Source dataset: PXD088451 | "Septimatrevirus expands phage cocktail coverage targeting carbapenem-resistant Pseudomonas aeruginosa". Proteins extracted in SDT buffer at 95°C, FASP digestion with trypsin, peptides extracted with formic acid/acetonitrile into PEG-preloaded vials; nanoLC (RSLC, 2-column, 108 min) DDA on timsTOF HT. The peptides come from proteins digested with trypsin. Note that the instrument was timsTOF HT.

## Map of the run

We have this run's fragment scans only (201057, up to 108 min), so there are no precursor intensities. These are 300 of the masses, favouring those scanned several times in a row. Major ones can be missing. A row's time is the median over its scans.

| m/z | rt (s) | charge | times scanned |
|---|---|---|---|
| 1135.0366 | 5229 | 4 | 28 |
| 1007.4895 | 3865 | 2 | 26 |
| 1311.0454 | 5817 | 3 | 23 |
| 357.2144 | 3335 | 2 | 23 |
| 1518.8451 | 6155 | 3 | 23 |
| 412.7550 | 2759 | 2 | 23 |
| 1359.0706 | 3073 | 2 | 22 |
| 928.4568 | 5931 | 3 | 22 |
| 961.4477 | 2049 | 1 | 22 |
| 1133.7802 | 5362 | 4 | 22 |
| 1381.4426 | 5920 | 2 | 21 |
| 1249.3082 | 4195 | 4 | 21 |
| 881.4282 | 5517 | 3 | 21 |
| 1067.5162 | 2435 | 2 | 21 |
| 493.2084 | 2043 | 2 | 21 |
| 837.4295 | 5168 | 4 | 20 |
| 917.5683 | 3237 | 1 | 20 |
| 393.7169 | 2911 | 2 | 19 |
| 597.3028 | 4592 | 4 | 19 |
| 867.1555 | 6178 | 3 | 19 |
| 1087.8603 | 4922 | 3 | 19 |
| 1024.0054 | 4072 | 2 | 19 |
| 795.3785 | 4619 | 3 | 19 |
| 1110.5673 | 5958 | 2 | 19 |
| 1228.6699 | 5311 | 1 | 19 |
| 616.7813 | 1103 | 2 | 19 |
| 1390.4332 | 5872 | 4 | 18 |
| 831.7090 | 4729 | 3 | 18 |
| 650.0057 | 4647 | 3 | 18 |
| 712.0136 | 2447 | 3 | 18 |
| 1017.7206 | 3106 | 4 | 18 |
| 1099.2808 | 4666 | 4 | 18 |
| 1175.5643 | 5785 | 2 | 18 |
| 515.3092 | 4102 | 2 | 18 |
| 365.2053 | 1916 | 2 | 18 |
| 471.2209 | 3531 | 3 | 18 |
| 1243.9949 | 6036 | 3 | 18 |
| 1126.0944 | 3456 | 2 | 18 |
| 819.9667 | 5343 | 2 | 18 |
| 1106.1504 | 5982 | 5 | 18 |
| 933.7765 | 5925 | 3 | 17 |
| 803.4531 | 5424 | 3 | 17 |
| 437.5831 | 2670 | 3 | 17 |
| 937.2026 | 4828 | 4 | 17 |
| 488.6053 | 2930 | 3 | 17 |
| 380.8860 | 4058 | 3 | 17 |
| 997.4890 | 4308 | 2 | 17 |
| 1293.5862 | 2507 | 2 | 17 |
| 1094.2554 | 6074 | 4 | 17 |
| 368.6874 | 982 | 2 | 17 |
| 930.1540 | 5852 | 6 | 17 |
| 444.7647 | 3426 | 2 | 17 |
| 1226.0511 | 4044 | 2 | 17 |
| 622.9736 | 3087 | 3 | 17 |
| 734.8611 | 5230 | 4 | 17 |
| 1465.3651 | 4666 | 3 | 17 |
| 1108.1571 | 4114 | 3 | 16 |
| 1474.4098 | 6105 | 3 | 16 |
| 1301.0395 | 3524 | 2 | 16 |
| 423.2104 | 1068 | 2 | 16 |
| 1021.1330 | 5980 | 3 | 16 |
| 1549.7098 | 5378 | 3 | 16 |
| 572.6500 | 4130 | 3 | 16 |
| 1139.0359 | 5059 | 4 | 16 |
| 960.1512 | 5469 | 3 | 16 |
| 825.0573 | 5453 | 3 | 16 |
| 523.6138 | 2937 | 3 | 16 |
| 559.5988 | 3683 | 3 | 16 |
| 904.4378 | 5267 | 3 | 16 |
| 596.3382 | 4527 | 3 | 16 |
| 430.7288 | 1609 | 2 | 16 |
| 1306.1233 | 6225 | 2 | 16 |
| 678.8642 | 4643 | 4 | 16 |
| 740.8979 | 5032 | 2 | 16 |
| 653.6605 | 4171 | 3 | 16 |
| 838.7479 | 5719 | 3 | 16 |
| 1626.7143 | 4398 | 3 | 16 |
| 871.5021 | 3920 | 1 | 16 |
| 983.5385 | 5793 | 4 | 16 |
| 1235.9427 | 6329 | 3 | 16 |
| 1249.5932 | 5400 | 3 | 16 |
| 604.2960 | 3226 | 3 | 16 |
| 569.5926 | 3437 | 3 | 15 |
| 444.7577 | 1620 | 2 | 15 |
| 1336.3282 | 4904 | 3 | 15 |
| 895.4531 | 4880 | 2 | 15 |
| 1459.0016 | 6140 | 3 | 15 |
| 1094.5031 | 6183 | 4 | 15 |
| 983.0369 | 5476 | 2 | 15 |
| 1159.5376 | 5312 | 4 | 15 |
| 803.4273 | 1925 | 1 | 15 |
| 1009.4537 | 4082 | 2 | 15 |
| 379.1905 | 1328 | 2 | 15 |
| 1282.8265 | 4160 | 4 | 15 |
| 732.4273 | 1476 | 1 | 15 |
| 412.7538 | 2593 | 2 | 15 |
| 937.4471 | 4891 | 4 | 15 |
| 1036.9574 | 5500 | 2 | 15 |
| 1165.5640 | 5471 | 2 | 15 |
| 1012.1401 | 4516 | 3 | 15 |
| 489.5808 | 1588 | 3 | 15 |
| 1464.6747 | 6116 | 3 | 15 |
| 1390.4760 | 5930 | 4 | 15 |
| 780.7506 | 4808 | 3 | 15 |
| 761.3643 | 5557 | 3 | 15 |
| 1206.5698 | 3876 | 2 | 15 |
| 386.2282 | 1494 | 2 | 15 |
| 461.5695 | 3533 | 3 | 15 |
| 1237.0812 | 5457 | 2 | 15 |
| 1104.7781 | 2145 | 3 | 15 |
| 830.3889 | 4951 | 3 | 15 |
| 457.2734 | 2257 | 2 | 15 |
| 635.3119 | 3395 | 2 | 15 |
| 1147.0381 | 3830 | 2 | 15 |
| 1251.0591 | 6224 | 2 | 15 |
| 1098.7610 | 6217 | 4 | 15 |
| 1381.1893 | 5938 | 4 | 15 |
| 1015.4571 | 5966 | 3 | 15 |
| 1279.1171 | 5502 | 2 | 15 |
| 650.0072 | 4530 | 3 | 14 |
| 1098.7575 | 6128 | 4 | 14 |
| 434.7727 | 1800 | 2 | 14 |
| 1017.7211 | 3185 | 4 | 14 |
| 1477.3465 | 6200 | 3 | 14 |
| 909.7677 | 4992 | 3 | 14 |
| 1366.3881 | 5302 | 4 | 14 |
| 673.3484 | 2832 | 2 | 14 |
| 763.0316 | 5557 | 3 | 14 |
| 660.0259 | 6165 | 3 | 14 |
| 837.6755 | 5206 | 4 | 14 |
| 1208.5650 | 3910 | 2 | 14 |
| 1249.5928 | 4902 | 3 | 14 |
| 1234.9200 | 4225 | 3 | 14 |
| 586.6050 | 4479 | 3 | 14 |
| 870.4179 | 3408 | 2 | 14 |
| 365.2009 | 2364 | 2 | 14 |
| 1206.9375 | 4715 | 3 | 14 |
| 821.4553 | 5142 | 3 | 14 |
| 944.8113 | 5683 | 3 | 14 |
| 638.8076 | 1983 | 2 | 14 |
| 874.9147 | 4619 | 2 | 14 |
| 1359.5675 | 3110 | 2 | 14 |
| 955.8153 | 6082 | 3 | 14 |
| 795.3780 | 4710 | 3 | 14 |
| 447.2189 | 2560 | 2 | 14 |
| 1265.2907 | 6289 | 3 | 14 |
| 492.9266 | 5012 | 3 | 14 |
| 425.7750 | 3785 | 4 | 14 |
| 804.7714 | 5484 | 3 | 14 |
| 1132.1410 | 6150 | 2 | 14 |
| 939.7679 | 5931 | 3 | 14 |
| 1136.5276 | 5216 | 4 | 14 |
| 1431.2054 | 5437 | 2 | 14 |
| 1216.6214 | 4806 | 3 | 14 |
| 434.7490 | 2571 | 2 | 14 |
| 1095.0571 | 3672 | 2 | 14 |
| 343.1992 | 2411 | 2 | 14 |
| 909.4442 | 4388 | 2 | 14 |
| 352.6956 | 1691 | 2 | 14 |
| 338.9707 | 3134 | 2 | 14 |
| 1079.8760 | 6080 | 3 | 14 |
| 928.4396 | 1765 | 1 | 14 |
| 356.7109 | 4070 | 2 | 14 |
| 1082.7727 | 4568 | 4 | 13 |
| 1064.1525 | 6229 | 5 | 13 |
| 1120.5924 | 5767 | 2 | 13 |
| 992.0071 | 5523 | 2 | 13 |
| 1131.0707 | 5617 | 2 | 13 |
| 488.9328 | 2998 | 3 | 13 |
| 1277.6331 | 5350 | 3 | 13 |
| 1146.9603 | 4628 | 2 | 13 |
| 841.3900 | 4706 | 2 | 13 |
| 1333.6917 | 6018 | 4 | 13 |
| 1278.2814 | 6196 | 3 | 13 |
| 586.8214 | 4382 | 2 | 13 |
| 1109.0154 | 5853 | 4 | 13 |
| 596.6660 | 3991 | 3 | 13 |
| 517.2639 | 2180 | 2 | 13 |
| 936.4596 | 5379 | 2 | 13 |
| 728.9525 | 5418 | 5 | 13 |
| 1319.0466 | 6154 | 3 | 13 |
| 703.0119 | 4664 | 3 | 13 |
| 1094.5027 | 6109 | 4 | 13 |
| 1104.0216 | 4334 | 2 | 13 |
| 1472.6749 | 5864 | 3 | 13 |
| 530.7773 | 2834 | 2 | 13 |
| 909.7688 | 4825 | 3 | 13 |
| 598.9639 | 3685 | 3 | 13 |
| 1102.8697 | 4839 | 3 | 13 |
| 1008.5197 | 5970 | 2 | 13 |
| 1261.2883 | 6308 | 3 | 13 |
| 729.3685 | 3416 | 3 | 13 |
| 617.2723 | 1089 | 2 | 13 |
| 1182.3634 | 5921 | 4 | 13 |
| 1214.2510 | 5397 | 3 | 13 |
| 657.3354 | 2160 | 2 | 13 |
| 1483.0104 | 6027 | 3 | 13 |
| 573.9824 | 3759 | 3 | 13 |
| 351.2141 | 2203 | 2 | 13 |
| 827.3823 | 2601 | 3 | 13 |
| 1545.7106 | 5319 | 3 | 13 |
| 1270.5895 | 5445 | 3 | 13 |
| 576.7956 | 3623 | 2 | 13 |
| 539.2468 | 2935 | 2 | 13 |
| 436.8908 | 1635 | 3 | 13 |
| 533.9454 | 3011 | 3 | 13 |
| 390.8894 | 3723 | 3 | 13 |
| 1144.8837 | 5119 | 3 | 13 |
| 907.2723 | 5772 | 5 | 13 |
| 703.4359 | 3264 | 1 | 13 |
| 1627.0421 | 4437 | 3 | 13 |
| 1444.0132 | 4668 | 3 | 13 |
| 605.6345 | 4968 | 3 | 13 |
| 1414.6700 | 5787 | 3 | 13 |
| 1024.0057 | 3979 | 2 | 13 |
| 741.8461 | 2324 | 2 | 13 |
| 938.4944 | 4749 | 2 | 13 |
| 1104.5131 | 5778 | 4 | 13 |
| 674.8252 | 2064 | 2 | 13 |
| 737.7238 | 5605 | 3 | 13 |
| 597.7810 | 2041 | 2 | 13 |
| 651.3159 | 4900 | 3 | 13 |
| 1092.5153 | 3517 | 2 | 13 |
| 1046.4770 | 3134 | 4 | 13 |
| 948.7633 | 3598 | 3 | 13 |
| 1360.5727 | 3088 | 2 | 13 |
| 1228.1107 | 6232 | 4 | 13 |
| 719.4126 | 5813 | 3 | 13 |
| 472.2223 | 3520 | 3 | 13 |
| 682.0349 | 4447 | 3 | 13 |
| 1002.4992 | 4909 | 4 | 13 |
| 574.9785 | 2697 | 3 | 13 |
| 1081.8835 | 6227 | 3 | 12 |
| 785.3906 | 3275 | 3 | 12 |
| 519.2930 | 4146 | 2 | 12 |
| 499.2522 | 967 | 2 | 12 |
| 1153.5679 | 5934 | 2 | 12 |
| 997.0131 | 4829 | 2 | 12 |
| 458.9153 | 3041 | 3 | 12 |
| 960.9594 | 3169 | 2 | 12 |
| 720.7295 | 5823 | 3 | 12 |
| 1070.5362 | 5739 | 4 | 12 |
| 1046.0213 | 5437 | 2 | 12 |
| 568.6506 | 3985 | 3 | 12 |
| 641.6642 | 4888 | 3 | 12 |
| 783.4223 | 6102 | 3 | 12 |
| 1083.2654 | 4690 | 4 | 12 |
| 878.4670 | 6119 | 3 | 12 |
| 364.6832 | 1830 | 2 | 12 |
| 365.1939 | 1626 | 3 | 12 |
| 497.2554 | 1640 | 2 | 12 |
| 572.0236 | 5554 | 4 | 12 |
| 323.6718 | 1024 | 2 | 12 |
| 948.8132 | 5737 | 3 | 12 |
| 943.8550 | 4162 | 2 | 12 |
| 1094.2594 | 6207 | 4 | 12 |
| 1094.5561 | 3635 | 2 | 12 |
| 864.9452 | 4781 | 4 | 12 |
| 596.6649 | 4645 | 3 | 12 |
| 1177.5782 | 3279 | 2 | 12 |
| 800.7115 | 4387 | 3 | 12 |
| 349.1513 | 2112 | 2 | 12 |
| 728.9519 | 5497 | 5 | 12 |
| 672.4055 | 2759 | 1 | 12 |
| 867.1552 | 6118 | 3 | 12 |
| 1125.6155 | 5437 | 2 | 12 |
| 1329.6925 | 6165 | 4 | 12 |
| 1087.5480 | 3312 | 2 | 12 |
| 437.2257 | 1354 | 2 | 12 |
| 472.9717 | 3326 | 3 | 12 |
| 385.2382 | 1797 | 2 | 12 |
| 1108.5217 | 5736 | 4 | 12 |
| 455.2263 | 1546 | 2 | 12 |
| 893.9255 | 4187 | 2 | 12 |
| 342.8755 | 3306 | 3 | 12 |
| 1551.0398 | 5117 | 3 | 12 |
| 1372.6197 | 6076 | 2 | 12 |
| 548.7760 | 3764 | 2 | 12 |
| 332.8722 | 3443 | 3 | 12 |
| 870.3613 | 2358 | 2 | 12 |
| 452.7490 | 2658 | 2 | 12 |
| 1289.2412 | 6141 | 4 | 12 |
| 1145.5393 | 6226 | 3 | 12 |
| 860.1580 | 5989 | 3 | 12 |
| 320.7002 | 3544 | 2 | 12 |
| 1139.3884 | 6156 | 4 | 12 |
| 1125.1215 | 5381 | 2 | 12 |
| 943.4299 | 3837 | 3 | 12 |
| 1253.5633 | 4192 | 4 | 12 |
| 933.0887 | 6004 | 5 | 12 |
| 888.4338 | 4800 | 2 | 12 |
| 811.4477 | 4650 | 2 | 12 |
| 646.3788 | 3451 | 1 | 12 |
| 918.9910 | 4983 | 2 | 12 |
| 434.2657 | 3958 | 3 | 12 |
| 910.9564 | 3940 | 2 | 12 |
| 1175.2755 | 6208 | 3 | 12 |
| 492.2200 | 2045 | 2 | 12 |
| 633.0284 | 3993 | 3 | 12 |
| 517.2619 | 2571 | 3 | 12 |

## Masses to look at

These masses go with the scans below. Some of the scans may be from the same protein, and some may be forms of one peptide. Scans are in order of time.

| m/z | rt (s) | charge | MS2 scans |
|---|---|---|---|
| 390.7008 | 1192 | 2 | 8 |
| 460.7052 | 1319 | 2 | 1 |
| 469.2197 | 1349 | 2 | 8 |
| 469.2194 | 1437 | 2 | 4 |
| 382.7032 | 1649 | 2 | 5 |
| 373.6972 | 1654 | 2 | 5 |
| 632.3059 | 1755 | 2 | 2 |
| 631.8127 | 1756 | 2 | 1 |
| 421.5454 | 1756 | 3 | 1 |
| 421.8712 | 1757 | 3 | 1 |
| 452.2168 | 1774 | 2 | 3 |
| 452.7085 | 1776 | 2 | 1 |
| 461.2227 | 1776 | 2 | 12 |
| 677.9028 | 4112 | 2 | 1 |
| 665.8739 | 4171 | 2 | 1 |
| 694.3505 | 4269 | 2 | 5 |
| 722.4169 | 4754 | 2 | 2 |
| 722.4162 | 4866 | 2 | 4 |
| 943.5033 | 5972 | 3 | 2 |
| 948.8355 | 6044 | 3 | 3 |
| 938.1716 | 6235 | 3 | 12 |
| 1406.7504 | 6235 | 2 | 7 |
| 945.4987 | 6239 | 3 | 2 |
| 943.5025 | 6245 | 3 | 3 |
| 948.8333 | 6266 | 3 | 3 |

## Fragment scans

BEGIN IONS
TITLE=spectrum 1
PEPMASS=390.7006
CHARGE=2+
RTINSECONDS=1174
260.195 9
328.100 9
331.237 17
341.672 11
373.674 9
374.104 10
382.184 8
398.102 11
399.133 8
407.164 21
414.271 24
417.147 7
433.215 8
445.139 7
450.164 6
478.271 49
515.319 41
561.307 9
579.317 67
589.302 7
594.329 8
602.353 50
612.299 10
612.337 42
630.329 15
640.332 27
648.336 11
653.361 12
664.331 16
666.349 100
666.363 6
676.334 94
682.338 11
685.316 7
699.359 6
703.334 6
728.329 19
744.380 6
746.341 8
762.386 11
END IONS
Fragment assignments: [(260.195, "y2"), (331.237, "y3"), (478.271, "y4"), (579.317, "y5"), (666.349, "y6"), (450.164, "b4"), (414.271, "y4-64"), (515.319, "y5-64"), (561.307, "y5-18"), (602.353, "y6-64"), (648.336, "y6-18"), (382.184, "prec-17(2+)")]
What it could be:
#1 NSTM[Oxidation]AIK (0.99)
Source protein: Baseplate protein J-like barrel domain-containing protein (A0A6M4B7M4, Pseudomonas phage Epa15)

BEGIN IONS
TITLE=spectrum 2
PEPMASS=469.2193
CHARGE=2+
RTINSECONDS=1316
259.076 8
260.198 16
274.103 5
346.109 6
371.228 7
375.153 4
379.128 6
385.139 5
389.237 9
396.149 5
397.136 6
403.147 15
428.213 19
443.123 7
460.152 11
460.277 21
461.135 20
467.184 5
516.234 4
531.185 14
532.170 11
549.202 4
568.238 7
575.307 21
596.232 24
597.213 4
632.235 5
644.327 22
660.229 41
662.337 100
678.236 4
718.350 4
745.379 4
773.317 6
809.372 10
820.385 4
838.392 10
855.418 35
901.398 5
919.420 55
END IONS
Fragment assignments: [(260.198, "y2"), (389.237, "y3"), (460.277, "y4"), (575.307, "y5"), (662.337, "y6"), (809.372, "y7"), (549.202, "b5"), (678.236, "b6"), (371.228, "y3-18"), (644.327, "y6-18"), (745.379, "y7-64"), (259.076, "b2-17"), (346.109, "b3-17"), (460.152, "b4-18"), (461.135, "b4-17"), (531.185, "b5-18"), (532.170, "b5-17"), (660.229, "b6-18"), (773.317, "b7-18"), (274.103, "internal SDA"), (403.147, "internal SDAE")]
What it could be:
#1 QM[Oxidation]SDAELK (0.99)
Source protein: Baseplate protein J-like barrel domain-containing protein (A0A6M4B7M4, Pseudomonas phage Epa15)

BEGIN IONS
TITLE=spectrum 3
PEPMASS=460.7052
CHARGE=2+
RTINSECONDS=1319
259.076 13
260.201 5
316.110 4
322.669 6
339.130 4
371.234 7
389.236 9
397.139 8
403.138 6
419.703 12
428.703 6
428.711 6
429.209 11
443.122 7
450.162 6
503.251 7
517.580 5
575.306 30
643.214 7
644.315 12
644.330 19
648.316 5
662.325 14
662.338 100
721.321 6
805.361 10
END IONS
Relative to scan 2, the neutral mass is about 17.03 Da lighter. Recurring here: that scan's y2, y3, y5 and y6.
Fragment assignments: [(260.201, "y2"), (389.236, "y3"), (575.306, "y5"), (662.338, "y6"), (259.076, "b2"), (371.234, "y3-18"), (644.330, "y6-18"), (322.669, "y6-18(2+)"), (397.139, "b4-64"), (443.122, "b4-18"), (643.214, "b6-18"), (428.711, "prec-64(2+)")]
What it could be:
#1 [Gln->pyro-Glu]-QM[Oxidation]SDAELK (0.95)
Source protein: Baseplate protein J-like barrel domain-containing protein (A0A6M4B7M4, Pseudomonas phage Epa15)

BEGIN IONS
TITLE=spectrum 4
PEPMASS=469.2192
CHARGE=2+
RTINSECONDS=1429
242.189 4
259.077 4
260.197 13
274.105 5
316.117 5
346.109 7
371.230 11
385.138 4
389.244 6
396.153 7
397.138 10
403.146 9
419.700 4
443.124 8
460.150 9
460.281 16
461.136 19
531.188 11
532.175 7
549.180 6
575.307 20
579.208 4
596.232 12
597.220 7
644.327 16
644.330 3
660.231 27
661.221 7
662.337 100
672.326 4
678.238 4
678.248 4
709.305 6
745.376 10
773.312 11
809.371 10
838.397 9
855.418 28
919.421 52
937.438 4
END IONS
Same precursor as scan 2, but 2 min later. Shared peaks include that scan's b6, y2, y3, y4, y5, y6 and y7.
Fragment assignments: [(260.197, "y2"), (389.244, "y3"), (460.281, "y4"), (575.307, "y5"), (662.337, "y6"), (809.371, "y7"), (678.238, "b6"), (242.189, "y2-18"), (371.230, "y3-18"), (644.327, "y6-18"), (745.376, "y7-64"), (259.077, "b2-17"), (346.109, "b3-17"), (460.150, "b4-18"), (461.136, "b4-17"), (531.188, "b5-18"), (532.175, "b5-17"), (660.231, "b6-18"), (661.221, "b6-17"), (773.312, "b7-18"), (937.438, "prec"), (274.105, "internal SDA"), (316.117, "internal DAE"), (403.146, "internal SDAE")]
What it could be:
#1 QM[Oxidation]SDAELK (0.99)
Source protein: Baseplate protein J-like barrel domain-containing protein (A0A6M4B7M4, Pseudomonas phage Epa15)

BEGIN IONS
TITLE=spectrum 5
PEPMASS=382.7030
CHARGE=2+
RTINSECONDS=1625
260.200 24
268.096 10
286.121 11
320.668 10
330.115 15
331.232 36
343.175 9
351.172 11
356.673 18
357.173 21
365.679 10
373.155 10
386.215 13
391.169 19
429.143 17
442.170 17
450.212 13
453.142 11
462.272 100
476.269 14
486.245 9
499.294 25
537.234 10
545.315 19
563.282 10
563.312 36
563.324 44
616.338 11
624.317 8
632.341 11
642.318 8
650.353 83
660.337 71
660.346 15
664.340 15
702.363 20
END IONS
Compared with scan 1, the neutral mass is about 16.00 Da lighter. Recurring here: that scan's y2 and y3. Shifted by that mass: that scan's y4 to 462.272, y5 to 563.324, y6 to 650.353.
Fragment assignments: [(260.200, "y2"), (331.232, "y3"), (462.272, "y4"), (563.324, "y5"), (650.353, "y6"), (545.315, "y5-18"), (632.341, "y6-18")]
What it could be:
#1 NSTMAIK (0.99)
Source protein: Baseplate protein J-like barrel domain-containing protein (A0A6M4B7M4, Pseudomonas phage Epa15)

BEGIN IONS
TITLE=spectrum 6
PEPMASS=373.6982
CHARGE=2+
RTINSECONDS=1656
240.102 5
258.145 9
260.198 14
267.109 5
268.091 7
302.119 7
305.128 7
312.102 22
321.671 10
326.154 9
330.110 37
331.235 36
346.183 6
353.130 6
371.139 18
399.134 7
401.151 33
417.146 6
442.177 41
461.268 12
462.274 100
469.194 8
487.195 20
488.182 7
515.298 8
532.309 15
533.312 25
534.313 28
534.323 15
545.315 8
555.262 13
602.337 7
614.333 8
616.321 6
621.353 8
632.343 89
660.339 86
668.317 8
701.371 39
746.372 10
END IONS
Compared with scan 5, the neutral mass is about 18.01 Da lighter. The peaks in common include scan 5's y2, y3 and y4. Moved by the same mass: that scan's y5 to 545.315, y6 to 632.343.
Fragment assignments: [(260.198, "y2"), (331.235, "y3"), (462.274, "y4"), (545.315, "y5"), (632.343, "y6"), (487.195, "b5"), (614.333, "y6-18"), (267.109, "b3-18"), (268.091, "b3-17"), (399.134, "b4-17"), (469.194, "b5-18"), (302.119, "internal ST[Dehydrated]M")]
What it could be:
#1 NST[Dehydrated]MAIK (0.70)
#2 NS[Dehydrated]TMAIK (0.15)
Source protein: Baseplate protein J-like barrel domain-containing protein (A0A6M4B7M4, Pseudomonas phage Epa15)

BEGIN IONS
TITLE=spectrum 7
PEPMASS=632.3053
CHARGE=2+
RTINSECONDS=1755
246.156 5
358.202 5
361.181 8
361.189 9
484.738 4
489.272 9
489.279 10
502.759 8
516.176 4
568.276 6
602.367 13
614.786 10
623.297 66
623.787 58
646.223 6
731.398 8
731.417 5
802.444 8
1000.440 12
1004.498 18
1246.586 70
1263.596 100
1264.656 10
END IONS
Fragment assignments: [(246.156, "y2"), (361.181, "y3"), (489.279, "y4"), (602.367, "y5"), (731.398, "y6"), (802.444, "y7"), (1004.498, "y9"), (502.759, "y9(2+)"), (568.276, "y10(2+)"), (516.176, "b5-17"), (1000.440, "b9-18"), (623.297, "prec-18(2+)"), (623.787, "prec-17(2+)"), (1263.596, "prec")]
What it could be:
#1 QMSDAELKN[Deamidated]AR (0.99)
Source protein: Baseplate protein J-like barrel domain-containing protein (A0A6M4B7M4, Pseudomonas phage Epa15)

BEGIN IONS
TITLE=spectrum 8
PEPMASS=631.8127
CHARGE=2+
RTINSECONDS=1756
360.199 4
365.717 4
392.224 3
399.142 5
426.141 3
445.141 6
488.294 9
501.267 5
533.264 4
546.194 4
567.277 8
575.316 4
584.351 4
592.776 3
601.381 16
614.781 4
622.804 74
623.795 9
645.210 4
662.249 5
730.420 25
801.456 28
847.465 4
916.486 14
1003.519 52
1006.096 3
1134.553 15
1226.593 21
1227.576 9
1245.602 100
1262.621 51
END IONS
Against scan 7, the neutral mass is about 0.99 Da lighter. Shifted by that mass: scan 7's y3 to 360.199, y4 to 488.294, y5 to 601.381, y6 to 730.420, y7 to 801.456.
Fragment assignments: [(360.199, "y3"), (488.294, "y4"), (601.381, "y5"), (730.420, "y6"), (365.717, "y6(2+)"), (801.456, "y7"), (916.486, "y8"), (1003.519, "y9"), (1134.553, "y10"), (662.249, "b6"), (584.351, "y5-17"), (392.224, "y7-18(2+)"), (445.141, "b4-17"), (645.210, "b6-17"), (622.804, "prec-18(2+)"), (1262.621, "prec")]
What it could be:
#1 QMSDAELKNAR (0.99)
Source protein: Baseplate protein J-like barrel domain-containing protein (A0A6M4B7M4, Pseudomonas phage Epa15)

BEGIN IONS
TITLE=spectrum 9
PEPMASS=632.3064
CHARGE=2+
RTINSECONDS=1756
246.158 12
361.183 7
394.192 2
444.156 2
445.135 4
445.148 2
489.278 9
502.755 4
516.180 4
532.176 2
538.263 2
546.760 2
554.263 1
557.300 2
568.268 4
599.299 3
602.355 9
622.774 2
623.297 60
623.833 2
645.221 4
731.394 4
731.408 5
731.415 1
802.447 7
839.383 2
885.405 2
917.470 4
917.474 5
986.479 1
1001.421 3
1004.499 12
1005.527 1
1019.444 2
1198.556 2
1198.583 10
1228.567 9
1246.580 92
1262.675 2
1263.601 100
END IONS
Same precursor as scan 7 and at about the same time. Shared peaks include that scan's y3, y4, y5, y6, y7, y9, y9(2+) and y10(2+).
Fragment assignments: [(246.158, "y2"), (361.183, "y3"), (489.278, "y4"), (602.355, "y5"), (731.408, "y6"), (802.447, "y7"), (917.470, "y8"), (1004.499, "y9"), (502.755, "y9(2+)"), (568.268, "y10(2+)"), (986.479, "y9-18"), (444.156, "b4-18"), (445.135, "b4-17"), (516.180, "b5-17"), (645.221, "b6-17"), (885.405, "b8-18"), (1001.421, "b9-17"), (623.297, "prec-18(2+)"), (1263.601, "prec")]
What it could be:
#1 QMSDAELKN[Deamidated]AR (0.99)
Source protein: Baseplate protein J-like barrel domain-containing protein (A0A6M4B7M4, Pseudomonas phage Epa15)

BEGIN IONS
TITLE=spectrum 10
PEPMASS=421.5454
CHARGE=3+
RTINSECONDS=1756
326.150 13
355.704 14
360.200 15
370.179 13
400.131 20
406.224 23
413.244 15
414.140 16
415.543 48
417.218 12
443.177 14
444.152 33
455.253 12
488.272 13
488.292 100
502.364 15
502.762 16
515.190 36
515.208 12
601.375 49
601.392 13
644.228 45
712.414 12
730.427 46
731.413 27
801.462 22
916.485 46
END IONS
Same neutral mass as scan 8, at another charge and at about the same time. The peaks in common include scan 8's y3, y4, y5, y6, y7 and y8.
Fragment assignments: [(360.200, "y3"), (488.292, "y4"), (601.375, "y5"), (730.427, "y6"), (801.462, "y7"), (916.485, "y8"), (712.414, "y6-18"), (444.152, "b4-18"), (515.190, "b5-18"), (644.228, "b6-18"), (415.543, "prec-18(3+)")]
What it could be:
#1 QMSDAELKNAR (0.99)
Source protein: Baseplate protein J-like barrel domain-containing protein (A0A6M4B7M4, Pseudomonas phage Epa15)

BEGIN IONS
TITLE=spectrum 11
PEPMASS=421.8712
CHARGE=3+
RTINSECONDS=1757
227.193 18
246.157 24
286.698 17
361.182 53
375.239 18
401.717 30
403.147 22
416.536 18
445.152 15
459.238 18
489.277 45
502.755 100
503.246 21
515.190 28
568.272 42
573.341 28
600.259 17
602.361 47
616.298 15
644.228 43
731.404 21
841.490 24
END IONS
The same neutral mass as scan 7, in a different charge state and at about the same time. The peaks in common include scan 7's y2, y3, y4, y5, y6, y9(2+) and y10(2+).
Fragment assignments: [(246.157, "y2"), (361.182, "y3"), (489.277, "y4"), (602.361, "y5"), (731.404, "y6"), (459.238, "y8(2+)"), (502.755, "y9(2+)"), (568.272, "y10(2+)"), (515.190, "b5-18"), (644.228, "b6-18"), (403.147, "internal SDAE")]
What it could be:
#1 QMSDAELKN[Deamidated]AR (0.99)
Source protein: Baseplate protein J-like barrel domain-containing protein (A0A6M4B7M4, Pseudomonas phage Epa15)

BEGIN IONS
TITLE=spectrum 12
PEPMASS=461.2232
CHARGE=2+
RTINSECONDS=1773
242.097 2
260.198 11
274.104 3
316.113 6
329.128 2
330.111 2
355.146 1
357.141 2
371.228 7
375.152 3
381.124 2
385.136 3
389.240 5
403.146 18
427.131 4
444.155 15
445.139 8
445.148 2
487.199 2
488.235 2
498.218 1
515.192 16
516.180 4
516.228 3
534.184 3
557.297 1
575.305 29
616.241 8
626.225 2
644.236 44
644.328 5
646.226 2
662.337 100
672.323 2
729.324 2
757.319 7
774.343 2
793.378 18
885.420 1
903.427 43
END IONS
Relative to scan 4, the neutral mass is about 15.99 Da lighter. The peaks in common include scan 4's y2, y3, y5 and y6. Shifted by that mass: that scan's y7 to 793.378.
Fragment assignments: [(260.198, "y2"), (389.240, "y3"), (575.305, "y5"), (662.337, "y6"), (793.378, "y7"), (371.228, "y3-18"), (557.297, "y5-18"), (644.328, "y6-18"), (242.097, "b2-18"), (329.128, "b3-18"), (330.111, "b3-17"), (444.155, "b4-18"), (445.139, "b4-17"), (515.192, "b5-18"), (516.180, "b5-17"), (644.236, "b6-18"), (757.319, "b7-18"), (274.104, "internal SDA"), (316.113, "internal DAE"), (403.146, "internal SDAE")]
What it could be:
#1 QMSDAELK (0.99)
Source protein: Baseplate protein J-like barrel domain-containing protein (A0A6M4B7M4, Pseudomonas phage Epa15)

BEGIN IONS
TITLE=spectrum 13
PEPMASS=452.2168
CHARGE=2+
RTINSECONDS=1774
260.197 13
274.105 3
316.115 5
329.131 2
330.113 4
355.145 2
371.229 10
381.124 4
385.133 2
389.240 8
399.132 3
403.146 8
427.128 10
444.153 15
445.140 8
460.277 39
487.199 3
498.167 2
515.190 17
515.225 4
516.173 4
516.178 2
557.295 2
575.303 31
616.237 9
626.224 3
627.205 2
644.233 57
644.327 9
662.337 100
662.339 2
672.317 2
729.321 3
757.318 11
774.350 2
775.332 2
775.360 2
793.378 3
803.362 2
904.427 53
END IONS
Fragment assignments: none
What it could be: no reliable match

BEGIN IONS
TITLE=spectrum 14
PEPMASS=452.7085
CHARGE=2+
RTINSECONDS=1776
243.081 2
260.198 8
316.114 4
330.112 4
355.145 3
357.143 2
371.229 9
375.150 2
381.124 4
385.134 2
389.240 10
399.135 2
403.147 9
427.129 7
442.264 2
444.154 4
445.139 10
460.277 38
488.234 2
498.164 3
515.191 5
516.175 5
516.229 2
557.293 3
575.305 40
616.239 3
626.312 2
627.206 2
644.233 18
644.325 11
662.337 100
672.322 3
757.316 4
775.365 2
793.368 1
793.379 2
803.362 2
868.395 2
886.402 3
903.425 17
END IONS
Compared with scan 3, the neutral mass is about 15.99 Da lighter. Recurring here: scan 3's y2, y3, y5 and y6. Shifted by that mass: scan 3's b2 to 243.081.
Fragment assignments: [(260.198, "y2"), (389.240, "y3"), (460.277, "y4"), (575.305, "y5"), (662.337, "y6"), (793.379, "y7"), (243.081, "b2"), (330.112, "b3"), (445.139, "b4"), (516.175, "b5"), (371.229, "y3-18"), (442.264, "y4-18"), (557.293, "y5-18"), (644.325, "y6-18"), (775.365, "y7-18"), (427.129, "b4-18"), (498.164, "b5-18"), (627.206, "b6-18"), (316.114, "internal DAE"), (403.147, "internal SDAE")]
What it could be:
#1 [Gln->pyro-Glu]-QMSDAELK (0.99)
Source protein: Baseplate protein J-like barrel domain-containing protein (A0A6M4B7M4, Pseudomonas phage Epa15)

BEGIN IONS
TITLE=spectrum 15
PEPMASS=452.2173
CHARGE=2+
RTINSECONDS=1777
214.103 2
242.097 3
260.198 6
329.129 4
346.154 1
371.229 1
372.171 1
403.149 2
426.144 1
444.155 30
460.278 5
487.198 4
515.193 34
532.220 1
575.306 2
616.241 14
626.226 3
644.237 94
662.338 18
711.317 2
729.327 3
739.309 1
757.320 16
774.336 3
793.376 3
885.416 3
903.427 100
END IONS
Fragment assignments: none
What it could be: unknown

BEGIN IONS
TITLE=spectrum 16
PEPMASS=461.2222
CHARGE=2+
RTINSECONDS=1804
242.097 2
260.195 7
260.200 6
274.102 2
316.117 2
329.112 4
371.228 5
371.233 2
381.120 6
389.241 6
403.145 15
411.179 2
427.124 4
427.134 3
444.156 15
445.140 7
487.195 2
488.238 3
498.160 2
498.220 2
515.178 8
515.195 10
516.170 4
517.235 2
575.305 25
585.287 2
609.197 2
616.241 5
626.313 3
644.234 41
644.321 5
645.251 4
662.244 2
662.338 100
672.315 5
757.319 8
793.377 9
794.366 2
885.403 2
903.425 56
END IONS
The same precursor as scan 12. The peaks in common include scan 12's y2, y3, y5, y6 and y7.
Fragment assignments: [(260.195, "y2"), (389.241, "y3"), (575.305, "y5"), (662.338, "y6"), (793.377, "y7"), (662.244, "b6"), (371.228, "y3-18"), (644.321, "y6-18"), (242.097, "b2-18"), (444.156, "b4-18"), (445.140, "b4-17"), (515.195, "b5-18"), (516.170, "b5-17"), (644.234, "b6-18"), (757.319, "b7-18"), (274.102, "internal SDA"), (316.117, "internal DAE"), (403.145, "internal SDAE")]
What it could be:
#1 QMSDAELK (0.99)
Source protein: Baseplate protein J-like barrel domain-containing protein (A0A6M4B7M4, Pseudomonas phage Epa15)

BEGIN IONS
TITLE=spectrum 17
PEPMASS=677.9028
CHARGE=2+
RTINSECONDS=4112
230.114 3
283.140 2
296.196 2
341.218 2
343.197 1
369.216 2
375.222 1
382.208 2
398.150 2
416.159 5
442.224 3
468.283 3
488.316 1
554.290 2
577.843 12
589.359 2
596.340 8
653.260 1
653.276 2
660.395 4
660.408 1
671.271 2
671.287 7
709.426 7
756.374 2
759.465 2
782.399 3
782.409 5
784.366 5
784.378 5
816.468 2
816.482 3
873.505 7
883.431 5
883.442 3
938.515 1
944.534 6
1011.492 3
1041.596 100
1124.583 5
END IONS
Fragment assignments: [(375.222, "y3"), (589.359, "y5"), (660.395, "y6"), (759.465, "y7"), (816.482, "y8"), (873.505, "y9"), (944.534, "y10"), (1041.596, "y11"), (577.843, "y12(2+)"), (596.340, "b7"), (296.196, "b3-18"), (283.140, "internal PAGG"), (382.208, "internal PAGGV")]
What it could be:
#1 VTIPAGGVATIDIK (0.99)
Source protein: Baseplate protein J-like barrel domain-containing protein (A0A6M4B7M4, Pseudomonas phage Epa15)

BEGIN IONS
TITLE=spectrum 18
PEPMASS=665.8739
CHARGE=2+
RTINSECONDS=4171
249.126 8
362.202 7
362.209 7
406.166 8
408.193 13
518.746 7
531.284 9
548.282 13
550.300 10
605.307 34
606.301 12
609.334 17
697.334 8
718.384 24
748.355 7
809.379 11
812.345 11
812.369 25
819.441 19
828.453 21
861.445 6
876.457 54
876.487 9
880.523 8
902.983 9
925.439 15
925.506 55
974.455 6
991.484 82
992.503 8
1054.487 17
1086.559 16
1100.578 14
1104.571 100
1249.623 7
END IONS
Fragment assignments: [(362.202, "y4"), (548.282, "y5"), (605.307, "y6"), (718.384, "y7"), (819.441, "y8"), (876.457, "y9"), (991.484, "y10"), (1104.571, "y11"), (609.334, "y12(2+)"), (974.455, "y10-17"), (1086.559, "y11-18")]
What it could be:
#1 IIIDGTIGWSGAK (0.99)
Source protein: Baseplate protein J-like barrel domain-containing protein (A0A6M4B7M4, Pseudomonas phage Epa15)

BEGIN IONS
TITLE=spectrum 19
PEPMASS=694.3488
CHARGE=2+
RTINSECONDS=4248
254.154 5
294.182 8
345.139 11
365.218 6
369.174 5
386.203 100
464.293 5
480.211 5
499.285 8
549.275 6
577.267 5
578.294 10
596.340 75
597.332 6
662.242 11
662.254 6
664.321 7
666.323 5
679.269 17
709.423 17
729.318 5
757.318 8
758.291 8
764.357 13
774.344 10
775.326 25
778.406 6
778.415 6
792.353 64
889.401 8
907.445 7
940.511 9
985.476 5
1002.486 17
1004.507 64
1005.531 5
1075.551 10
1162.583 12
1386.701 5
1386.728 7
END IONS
Fragment assignments: [(386.203, "y4"), (499.285, "y5"), (596.340, "y6"), (709.423, "y7"), (345.139, "b3"), (679.269, "b6"), (792.353, "b7"), (889.401, "b8"), (1002.486, "b9"), (369.174, "y4-17"), (662.242, "b6-17"), (774.344, "b7-18"), (775.326, "b7-17"), (985.476, "b9-17"), (764.357, "a7")]
What it could be:
#1 SQEYGNIPLPVGN (0.90)
Source protein: Baseplate protein J-like barrel domain-containing protein (A0A6M4B7M4, Pseudomonas phage Epa15)

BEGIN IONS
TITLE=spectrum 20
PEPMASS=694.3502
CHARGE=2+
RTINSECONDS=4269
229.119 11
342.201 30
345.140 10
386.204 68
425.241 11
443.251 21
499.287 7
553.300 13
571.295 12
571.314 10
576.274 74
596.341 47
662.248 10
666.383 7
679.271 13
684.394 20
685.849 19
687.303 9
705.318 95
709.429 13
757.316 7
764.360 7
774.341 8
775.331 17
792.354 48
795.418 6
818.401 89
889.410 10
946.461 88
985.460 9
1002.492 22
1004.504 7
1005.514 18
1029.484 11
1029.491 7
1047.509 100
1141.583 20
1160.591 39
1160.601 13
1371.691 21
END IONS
Same precursor as scan 19 and at about the same time. The peaks in common include that scan's b6, b7, b8, b9, y4, y5, y6 and y7.
Fragment assignments: [(386.204, "y4"), (499.287, "y5"), (596.341, "y6"), (709.429, "y7"), (345.140, "b3"), (679.271, "b6"), (792.354, "b7"), (889.410, "b8"), (1002.492, "b9"), (662.248, "b6-17"), (774.341, "b7-18"), (775.331, "b7-17"), (985.460, "b9-17"), (764.360, "a7")]
What it could be:
#1 SQEYGNIPLPVGN (0.90)
Source protein: Baseplate protein J-like barrel domain-containing protein (A0A6M4B7M4, Pseudomonas phage Epa15)

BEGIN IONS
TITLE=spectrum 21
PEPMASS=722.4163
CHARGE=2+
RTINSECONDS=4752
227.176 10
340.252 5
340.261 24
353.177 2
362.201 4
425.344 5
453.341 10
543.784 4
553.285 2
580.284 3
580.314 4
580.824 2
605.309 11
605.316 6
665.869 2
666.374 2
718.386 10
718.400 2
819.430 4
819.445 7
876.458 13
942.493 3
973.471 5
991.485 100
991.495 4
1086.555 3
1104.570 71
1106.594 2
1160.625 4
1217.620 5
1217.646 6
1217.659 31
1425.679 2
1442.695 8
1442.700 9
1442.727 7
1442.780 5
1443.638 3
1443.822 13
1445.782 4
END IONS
Against scan 18, this peptide measures about 113.08 Da heavier. Recurring here: scan 18's y4, y6, y7, y8, y9, y10 and y11. Shifted by that mass, divided by the ion's charge: scan 18's y12(2+) to 665.869 (y13(2+) here).
Fragment assignments: [(362.201, "y4"), (605.309, "y6"), (718.386, "y7"), (819.430, "y8"), (876.458, "y9"), (991.485, "y10"), (1104.570, "y11"), (1217.646, "y12"), (665.869, "y13(2+)"), (227.176, "b2"), (340.261, "b3"), (453.341, "b4"), (973.471, "y10-18"), (1086.555, "y11-18"), (543.784, "y11-18(2+)"), (1443.822, "prec"), (666.374, "y13(2+) 13C")]
What it could be:
#1 LIIIDGTIGWSGAK (0.99)
Source protein: Baseplate protein J-like barrel domain-containing protein (A0A6M4B7M4, Pseudomonas phage Epa15)

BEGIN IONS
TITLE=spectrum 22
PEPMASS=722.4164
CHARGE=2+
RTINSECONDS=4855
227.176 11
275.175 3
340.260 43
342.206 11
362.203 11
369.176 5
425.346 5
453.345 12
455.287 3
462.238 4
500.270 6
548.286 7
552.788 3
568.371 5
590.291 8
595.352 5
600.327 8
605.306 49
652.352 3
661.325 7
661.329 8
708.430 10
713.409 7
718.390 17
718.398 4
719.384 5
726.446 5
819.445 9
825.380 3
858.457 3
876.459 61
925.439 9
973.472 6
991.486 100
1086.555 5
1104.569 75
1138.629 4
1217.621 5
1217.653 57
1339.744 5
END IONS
The same precursor as scan 21, but 2 min later. Shared peaks include that scan's y4, y6, y7, y8, y9, y10, y11 and y12.
Fragment assignments: [(275.175, "y3"), (362.203, "y4"), (548.286, "y5"), (605.306, "y6"), (718.390, "y7"), (819.445, "y8"), (876.459, "y9"), (991.486, "y10"), (1104.569, "y11"), (552.788, "y11(2+)"), (1217.653, "y12"), (227.176, "b2"), (340.260, "b3"), (453.345, "b4"), (568.371, "b5"), (726.446, "b7"), (858.457, "y9-18"), (973.472, "y10-18"), (1086.555, "y11-18"), (600.327, "y12-18(2+)"), (708.430, "b7-18"), (713.409, "prec-18(2+)"), (342.206, "internal IID"), (455.287, "internal IIID")]
What it could be:
#1 LIIIDGTIGWSGAK (0.99)
Source protein: Baseplate protein J-like barrel domain-containing protein (A0A6M4B7M4, Pseudomonas phage Epa15)

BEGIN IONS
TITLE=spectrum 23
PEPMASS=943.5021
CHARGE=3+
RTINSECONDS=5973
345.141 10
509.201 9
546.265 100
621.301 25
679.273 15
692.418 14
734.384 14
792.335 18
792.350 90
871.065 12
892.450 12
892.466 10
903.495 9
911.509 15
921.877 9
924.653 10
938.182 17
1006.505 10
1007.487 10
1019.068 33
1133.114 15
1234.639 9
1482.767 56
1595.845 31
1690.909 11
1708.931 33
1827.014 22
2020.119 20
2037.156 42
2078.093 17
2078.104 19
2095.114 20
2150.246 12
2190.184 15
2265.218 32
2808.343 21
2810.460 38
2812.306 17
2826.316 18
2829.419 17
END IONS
Fragment assignments: [(621.301, "y6"), (734.384, "y7"), (892.450, "y9"), (1007.487, "y10"), (1827.014, "y18"), (2037.156, "y20"), (1019.068, "y20(2+)"), (2150.246, "y21"), (345.141, "b3"), (679.273, "b6"), (792.350, "b7"), (1482.767, "b14"), (1595.845, "b15"), (1708.931, "b16"), (2095.114, "b20"), (2265.218, "b22"), (546.265, "y5-18"), (2020.119, "y20-17"), (1690.909, "b16-18"), (2078.093, "b20-17"), (2190.184, "b21-18")]
What it could be:
#1 SQEYGNIPLPVGNLIIIDGTIGW[Oxidation]SGAK (0.35)
Source protein: Baseplate protein J-like barrel domain-containing protein (A0A6M4B7M4, Pseudomonas phage Epa15), if the peptide is right

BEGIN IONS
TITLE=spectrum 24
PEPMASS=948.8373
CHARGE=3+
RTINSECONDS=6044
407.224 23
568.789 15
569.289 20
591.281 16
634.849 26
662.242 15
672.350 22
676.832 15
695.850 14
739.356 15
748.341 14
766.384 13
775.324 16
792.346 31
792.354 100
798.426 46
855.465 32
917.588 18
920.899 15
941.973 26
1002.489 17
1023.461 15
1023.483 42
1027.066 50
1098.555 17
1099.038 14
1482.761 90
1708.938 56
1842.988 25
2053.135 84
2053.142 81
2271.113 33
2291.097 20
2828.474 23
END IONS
Fragment assignments: none
What it could be: unassigned

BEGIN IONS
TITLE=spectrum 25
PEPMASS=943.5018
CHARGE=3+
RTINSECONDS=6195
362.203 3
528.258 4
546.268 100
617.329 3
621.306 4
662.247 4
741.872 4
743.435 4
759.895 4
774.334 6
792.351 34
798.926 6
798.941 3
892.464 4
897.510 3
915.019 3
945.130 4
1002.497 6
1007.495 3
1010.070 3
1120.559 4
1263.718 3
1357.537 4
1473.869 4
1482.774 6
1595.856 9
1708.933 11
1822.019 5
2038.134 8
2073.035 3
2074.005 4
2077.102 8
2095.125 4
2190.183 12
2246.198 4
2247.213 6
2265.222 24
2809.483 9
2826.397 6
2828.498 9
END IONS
Fragment assignments: [(362.203, "y4"), (621.306, "y6"), (892.464, "y9"), (1007.495, "y10"), (1120.559, "y11"), (617.329, "y12(2+)"), (792.351, "b7"), (1002.497, "b9"), (1482.774, "b14"), (1595.856, "b15"), (1708.933, "b16"), (1822.019, "b17"), (2095.125, "b20"), (2265.222, "b22"), (546.268, "y5-18"), (1010.070, "y20-18(2+)"), (662.247, "b6-17"), (774.334, "b7-18"), (2077.102, "b20-18"), (2190.183, "b21-18"), (2247.213, "b22-18"), (2828.498, "prec")]
What it could be:
#1 SQEYGNIPLPVGNLIIIDGTIGW[Oxidation]SGAK (0.35)
Source protein: Baseplate protein J-like barrel domain-containing protein (A0A6M4B7M4, Pseudomonas phage Epa15), if the peptide is right

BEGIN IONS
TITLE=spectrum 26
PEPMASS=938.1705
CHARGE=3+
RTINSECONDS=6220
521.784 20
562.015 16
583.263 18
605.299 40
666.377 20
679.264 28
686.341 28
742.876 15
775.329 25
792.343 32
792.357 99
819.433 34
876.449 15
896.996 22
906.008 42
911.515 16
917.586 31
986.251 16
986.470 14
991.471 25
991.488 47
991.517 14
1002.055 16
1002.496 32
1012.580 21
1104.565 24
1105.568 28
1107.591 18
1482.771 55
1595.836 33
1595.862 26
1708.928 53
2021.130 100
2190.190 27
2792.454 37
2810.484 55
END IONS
Compared with scan 22, this peptide measures about 1368.67 Da heavier. Shared peaks include scan 22's y6, y8, y9, y10 and y11. Shifted by that mass: scan 22's b2 to 1595.836 (b15 here), b3 to 1708.928 (b16 here).
Fragment assignments: [(605.299, "y6"), (819.433, "y8"), (876.449, "y9"), (991.488, "y10"), (1104.565, "y11"), (906.008, "y18(2+)"), (2021.130, "y20"), (679.264, "b6"), (792.357, "b7"), (1002.496, "b9"), (1482.771, "b14"), (1595.836, "b15"), (1708.928, "b16"), (896.996, "y18-18(2+)"), (1002.055, "y20-18(2+)"), (775.329, "b7-17"), (2190.190, "b21-18"), (1105.568, "y11 13C")]
What it could be:
#1 SQEYGNIPLPVGNLIIIDGTIGWSGAK (0.90)
Source protein: Baseplate protein J-like barrel domain-containing protein (A0A6M4B7M4, Pseudomonas phage Epa15)

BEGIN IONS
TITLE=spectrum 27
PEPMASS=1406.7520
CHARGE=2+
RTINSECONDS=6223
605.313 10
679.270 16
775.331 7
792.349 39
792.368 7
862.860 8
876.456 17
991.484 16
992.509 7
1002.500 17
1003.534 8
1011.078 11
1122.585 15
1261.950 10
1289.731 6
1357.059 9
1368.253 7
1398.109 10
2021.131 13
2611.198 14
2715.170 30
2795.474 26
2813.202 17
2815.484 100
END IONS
Same neutral mass as scan 26, in a different charge state and at about the same time. Recurring here: that scan's b6, b7, b9, y6, y9, y10 and y20.
Fragment assignments: [(605.313, "y6"), (876.456, "y9"), (991.484, "y10"), (2021.131, "y20"), (1011.078, "y20(2+)"), (679.270, "b6"), (792.349, "b7"), (1002.500, "b9"), (775.331, "b7-17")]
What it could be:
#1 SQEYGNIPLPVGNLIIIDGTIGWSGAK (0.60)
Source protein: Baseplate protein J-like barrel domain-containing protein (A0A6M4B7M4, Pseudomonas phage Epa15), if the peptide is right

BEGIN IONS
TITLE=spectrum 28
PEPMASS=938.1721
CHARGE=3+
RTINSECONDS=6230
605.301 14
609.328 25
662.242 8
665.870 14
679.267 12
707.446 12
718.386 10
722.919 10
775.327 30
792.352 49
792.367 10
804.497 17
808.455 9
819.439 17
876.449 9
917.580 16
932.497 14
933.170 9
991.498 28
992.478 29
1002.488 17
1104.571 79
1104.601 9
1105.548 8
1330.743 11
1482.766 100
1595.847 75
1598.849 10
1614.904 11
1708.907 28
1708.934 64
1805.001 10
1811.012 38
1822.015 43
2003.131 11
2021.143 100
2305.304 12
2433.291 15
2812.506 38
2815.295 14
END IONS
Same precursor as scan 26 and at about the same time. Recurring here: that scan's b15, b16, y6, y8, y9, y10, y11 and y20.
Fragment assignments: [(605.301, "y6"), (718.386, "y7"), (819.439, "y8"), (876.449, "y9"), (991.498, "y10"), (1104.571, "y11"), (609.328, "y12(2+)"), (1330.743, "y13"), (665.870, "y13(2+)"), (1614.904, "y16"), (1811.012, "y18"), (2021.143, "y20"), (2305.304, "y23"), (679.267, "b6"), (792.352, "b7"), (1002.488, "b9"), (1482.766, "b14"), (1595.847, "b15"), (1708.934, "b16"), (1822.015, "b17"), (2003.131, "y20-18"), (662.242, "b6-17"), (775.327, "b7-17"), (1805.001, "b17-17"), (2433.291, "b23-18"), (932.497, "prec-17(3+)"), (2812.506, "prec")]
What it could be:
#1 SQEYGNIPLPVGNLIIIDGTIGWSGAK (0.99)
Source protein: Baseplate protein J-like barrel domain-containing protein (A0A6M4B7M4, Pseudomonas phage Epa15)

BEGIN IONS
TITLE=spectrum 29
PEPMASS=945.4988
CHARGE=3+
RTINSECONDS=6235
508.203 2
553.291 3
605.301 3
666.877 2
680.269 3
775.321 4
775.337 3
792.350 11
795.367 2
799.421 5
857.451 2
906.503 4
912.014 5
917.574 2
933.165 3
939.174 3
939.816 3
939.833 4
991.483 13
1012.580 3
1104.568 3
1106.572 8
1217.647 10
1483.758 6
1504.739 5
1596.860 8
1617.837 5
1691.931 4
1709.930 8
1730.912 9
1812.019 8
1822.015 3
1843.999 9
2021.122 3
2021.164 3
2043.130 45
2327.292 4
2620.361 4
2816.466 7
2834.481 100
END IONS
Fragment assignments: none
What it could be: unassigned

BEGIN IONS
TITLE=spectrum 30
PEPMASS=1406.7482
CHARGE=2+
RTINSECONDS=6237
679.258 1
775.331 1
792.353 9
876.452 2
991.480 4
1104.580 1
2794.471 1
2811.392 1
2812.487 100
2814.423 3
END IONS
The same neutral mass as scan 26, in a different charge state and at about the same time. The peaks in common include scan 26's b6, b7, y9, y10 and y11.
Fragment assignments: [(876.452, "y9"), (991.480, "y10"), (1104.580, "y11"), (679.258, "b6"), (792.353, "b7"), (775.331, "b7-17"), (2812.487, "prec")]
What it could be:
#1 SQEYGNIPLPVGNLIIIDGTIGWSGAK (0.60)
Source protein: Baseplate protein J-like barrel domain-containing protein (A0A6M4B7M4, Pseudomonas phage Epa15), if the peptide is right

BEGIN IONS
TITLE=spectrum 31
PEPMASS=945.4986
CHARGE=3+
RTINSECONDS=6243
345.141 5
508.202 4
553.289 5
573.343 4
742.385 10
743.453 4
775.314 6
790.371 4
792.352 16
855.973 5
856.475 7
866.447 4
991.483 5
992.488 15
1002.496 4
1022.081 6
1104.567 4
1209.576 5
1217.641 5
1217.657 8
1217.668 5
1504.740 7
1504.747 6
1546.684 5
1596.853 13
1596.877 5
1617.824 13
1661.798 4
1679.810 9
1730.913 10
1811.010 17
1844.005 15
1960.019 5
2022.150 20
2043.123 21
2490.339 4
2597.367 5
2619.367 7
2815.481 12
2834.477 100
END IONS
Fragment assignments: none
What it could be: unknown

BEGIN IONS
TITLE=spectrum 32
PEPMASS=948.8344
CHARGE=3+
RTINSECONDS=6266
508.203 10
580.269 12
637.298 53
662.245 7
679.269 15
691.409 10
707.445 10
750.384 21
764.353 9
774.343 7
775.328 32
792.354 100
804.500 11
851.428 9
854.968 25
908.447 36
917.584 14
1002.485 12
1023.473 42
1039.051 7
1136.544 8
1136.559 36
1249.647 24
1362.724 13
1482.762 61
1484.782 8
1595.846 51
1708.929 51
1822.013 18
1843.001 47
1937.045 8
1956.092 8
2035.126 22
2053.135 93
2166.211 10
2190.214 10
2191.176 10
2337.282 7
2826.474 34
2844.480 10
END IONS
Against scan 28, the neutral mass is about 31.99 Da heavier. The peaks in common include that scan's b6, b7, b9, b14, b15, b16 and b17. Moved by the same mass: that scan's y6 to 637.298, y7 to 750.384, y8 to 851.428, y9 to 908.447, y10 to 1023.473.
Fragment assignments: [(580.269, "y5"), (637.298, "y6"), (750.384, "y7"), (851.428, "y8"), (908.447, "y9"), (1023.473, "y10"), (1136.559, "y11"), (1249.647, "y12"), (1362.724, "y13"), (1843.001, "y18"), (1956.092, "y19"), (2053.135, "y20"), (2166.211, "y21"), (2337.282, "y23"), (508.203, "b4"), (679.269, "b6"), (792.354, "b7"), (1002.485, "b9"), (1482.762, "b14"), (1595.846, "b15"), (1708.929, "b16"), (1822.013, "b17"), (1937.045, "b18"), (2035.126, "y20-18"), (662.245, "b6-17"), (774.343, "b7-18"), (775.328, "b7-17"), (2191.176, "b21-17"), (764.353, "a7"), (2844.480, "prec")]
What it could be:
#1 SQEYGNIPLPVGNLIIIDGTIGW[Dioxidation]SGAK (0.85)
Source protein: Baseplate protein J-like barrel domain-containing protein (A0A6M4B7M4, Pseudomonas phage Epa15)

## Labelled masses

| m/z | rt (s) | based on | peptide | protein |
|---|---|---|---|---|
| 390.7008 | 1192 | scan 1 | NSTM[Oxidation]AIK | Baseplate protein J-like barrel domain-containing protein (A0A6M4B7M4) |
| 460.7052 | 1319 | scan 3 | [Gln->pyro-Glu]-QM[Oxidation]SDAELK | Baseplate protein J-like barrel domain-containing protein (A0A6M4B7M4) |
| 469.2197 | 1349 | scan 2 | QM[Oxidation]SDAELK | Baseplate protein J-like barrel domain-containing protein (A0A6M4B7M4) |
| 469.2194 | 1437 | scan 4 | QM[Oxidation]SDAELK | Baseplate protein J-like barrel domain-containing protein (A0A6M4B7M4) |
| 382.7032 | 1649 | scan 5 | NSTMAIK | Baseplate protein J-like barrel domain-containing protein (A0A6M4B7M4) |
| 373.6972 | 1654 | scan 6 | NST[Dehydrated]MAIK (site uncertain) | Baseplate protein J-like barrel domain-containing protein (A0A6M4B7M4) |
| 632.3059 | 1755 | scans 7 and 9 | QMSDAELKN[Deamidated]AR | Baseplate protein J-like barrel domain-containing protein (A0A6M4B7M4) |
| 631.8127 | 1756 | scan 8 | QMSDAELKNAR | Baseplate protein J-like barrel domain-containing protein (A0A6M4B7M4) |
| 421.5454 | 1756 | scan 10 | QMSDAELKNAR | Baseplate protein J-like barrel domain-containing protein (A0A6M4B7M4) |
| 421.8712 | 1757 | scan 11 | QMSDAELKN[Deamidated]AR | Baseplate protein J-like barrel domain-containing protein (A0A6M4B7M4) |
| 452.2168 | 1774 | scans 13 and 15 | unknown | - |
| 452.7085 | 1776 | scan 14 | [Gln->pyro-Glu]-QMSDAELK | Baseplate protein J-like barrel domain-containing protein (A0A6M4B7M4) |
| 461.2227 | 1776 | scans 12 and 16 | QMSDAELK | Baseplate protein J-like barrel domain-containing protein (A0A6M4B7M4) |
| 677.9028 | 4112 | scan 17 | VTIPAGGVATIDIK | Baseplate protein J-like barrel domain-containing protein (A0A6M4B7M4) |
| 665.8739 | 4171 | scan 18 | IIIDGTIGWSGAK | Baseplate protein J-like barrel domain-containing protein (A0A6M4B7M4) |
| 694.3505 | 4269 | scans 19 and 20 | SQEYGNIPLPVGN | Baseplate protein J-like barrel domain-containing protein (A0A6M4B7M4) |
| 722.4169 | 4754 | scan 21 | LIIIDGTIGWSGAK | Baseplate protein J-like barrel domain-containing protein (A0A6M4B7M4) |
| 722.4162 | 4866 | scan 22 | LIIIDGTIGWSGAK | Baseplate protein J-like barrel domain-containing protein (A0A6M4B7M4) |
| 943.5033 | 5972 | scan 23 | SQEYGNIPLPVGNLIIIDGTIGW[Oxidation]SGAK (only a guess) | Baseplate protein J-like barrel domain-containing protein (A0A6M4B7M4), if the peptide is right |
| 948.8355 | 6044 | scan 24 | unknown | - |
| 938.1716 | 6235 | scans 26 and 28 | SQEYGNIPLPVGNLIIIDGTIGWSGAK | Baseplate protein J-like barrel domain-containing protein (A0A6M4B7M4) |
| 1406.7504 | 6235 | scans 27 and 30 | SQEYGNIPLPVGNLIIIDGTIGWSGAK (uncertain) | Baseplate protein J-like barrel domain-containing protein (A0A6M4B7M4), if the peptide is right |
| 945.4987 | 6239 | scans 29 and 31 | unknown | - |
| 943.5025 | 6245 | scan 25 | SQEYGNIPLPVGNLIIIDGTIGW[Oxidation]SGAK (only a guess) | Baseplate protein J-like barrel domain-containing protein (A0A6M4B7M4), if the peptide is right |
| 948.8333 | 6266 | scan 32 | SQEYGNIPLPVGNLIIIDGTIGW[Dioxidation]SGAK | Baseplate protein J-like barrel domain-containing protein (A0A6M4B7M4) |

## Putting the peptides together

- Scans 1, 2, 3, 4, 5, 6, 7, 8, 9, 10, 11, 12, 14, 16, 17, 18, 19, 20, 21, 22, 26, 28 and 32: 8 peptides of Baseplate protein J-like barrel domain-containing protein (A0A6M4B7M4, Pseudomonas phage Epa15). These scans cover residues 131-171, 184-194 and 204-210 of its 417 residues. Scans 23, 25, 27 and 30 may belong here too.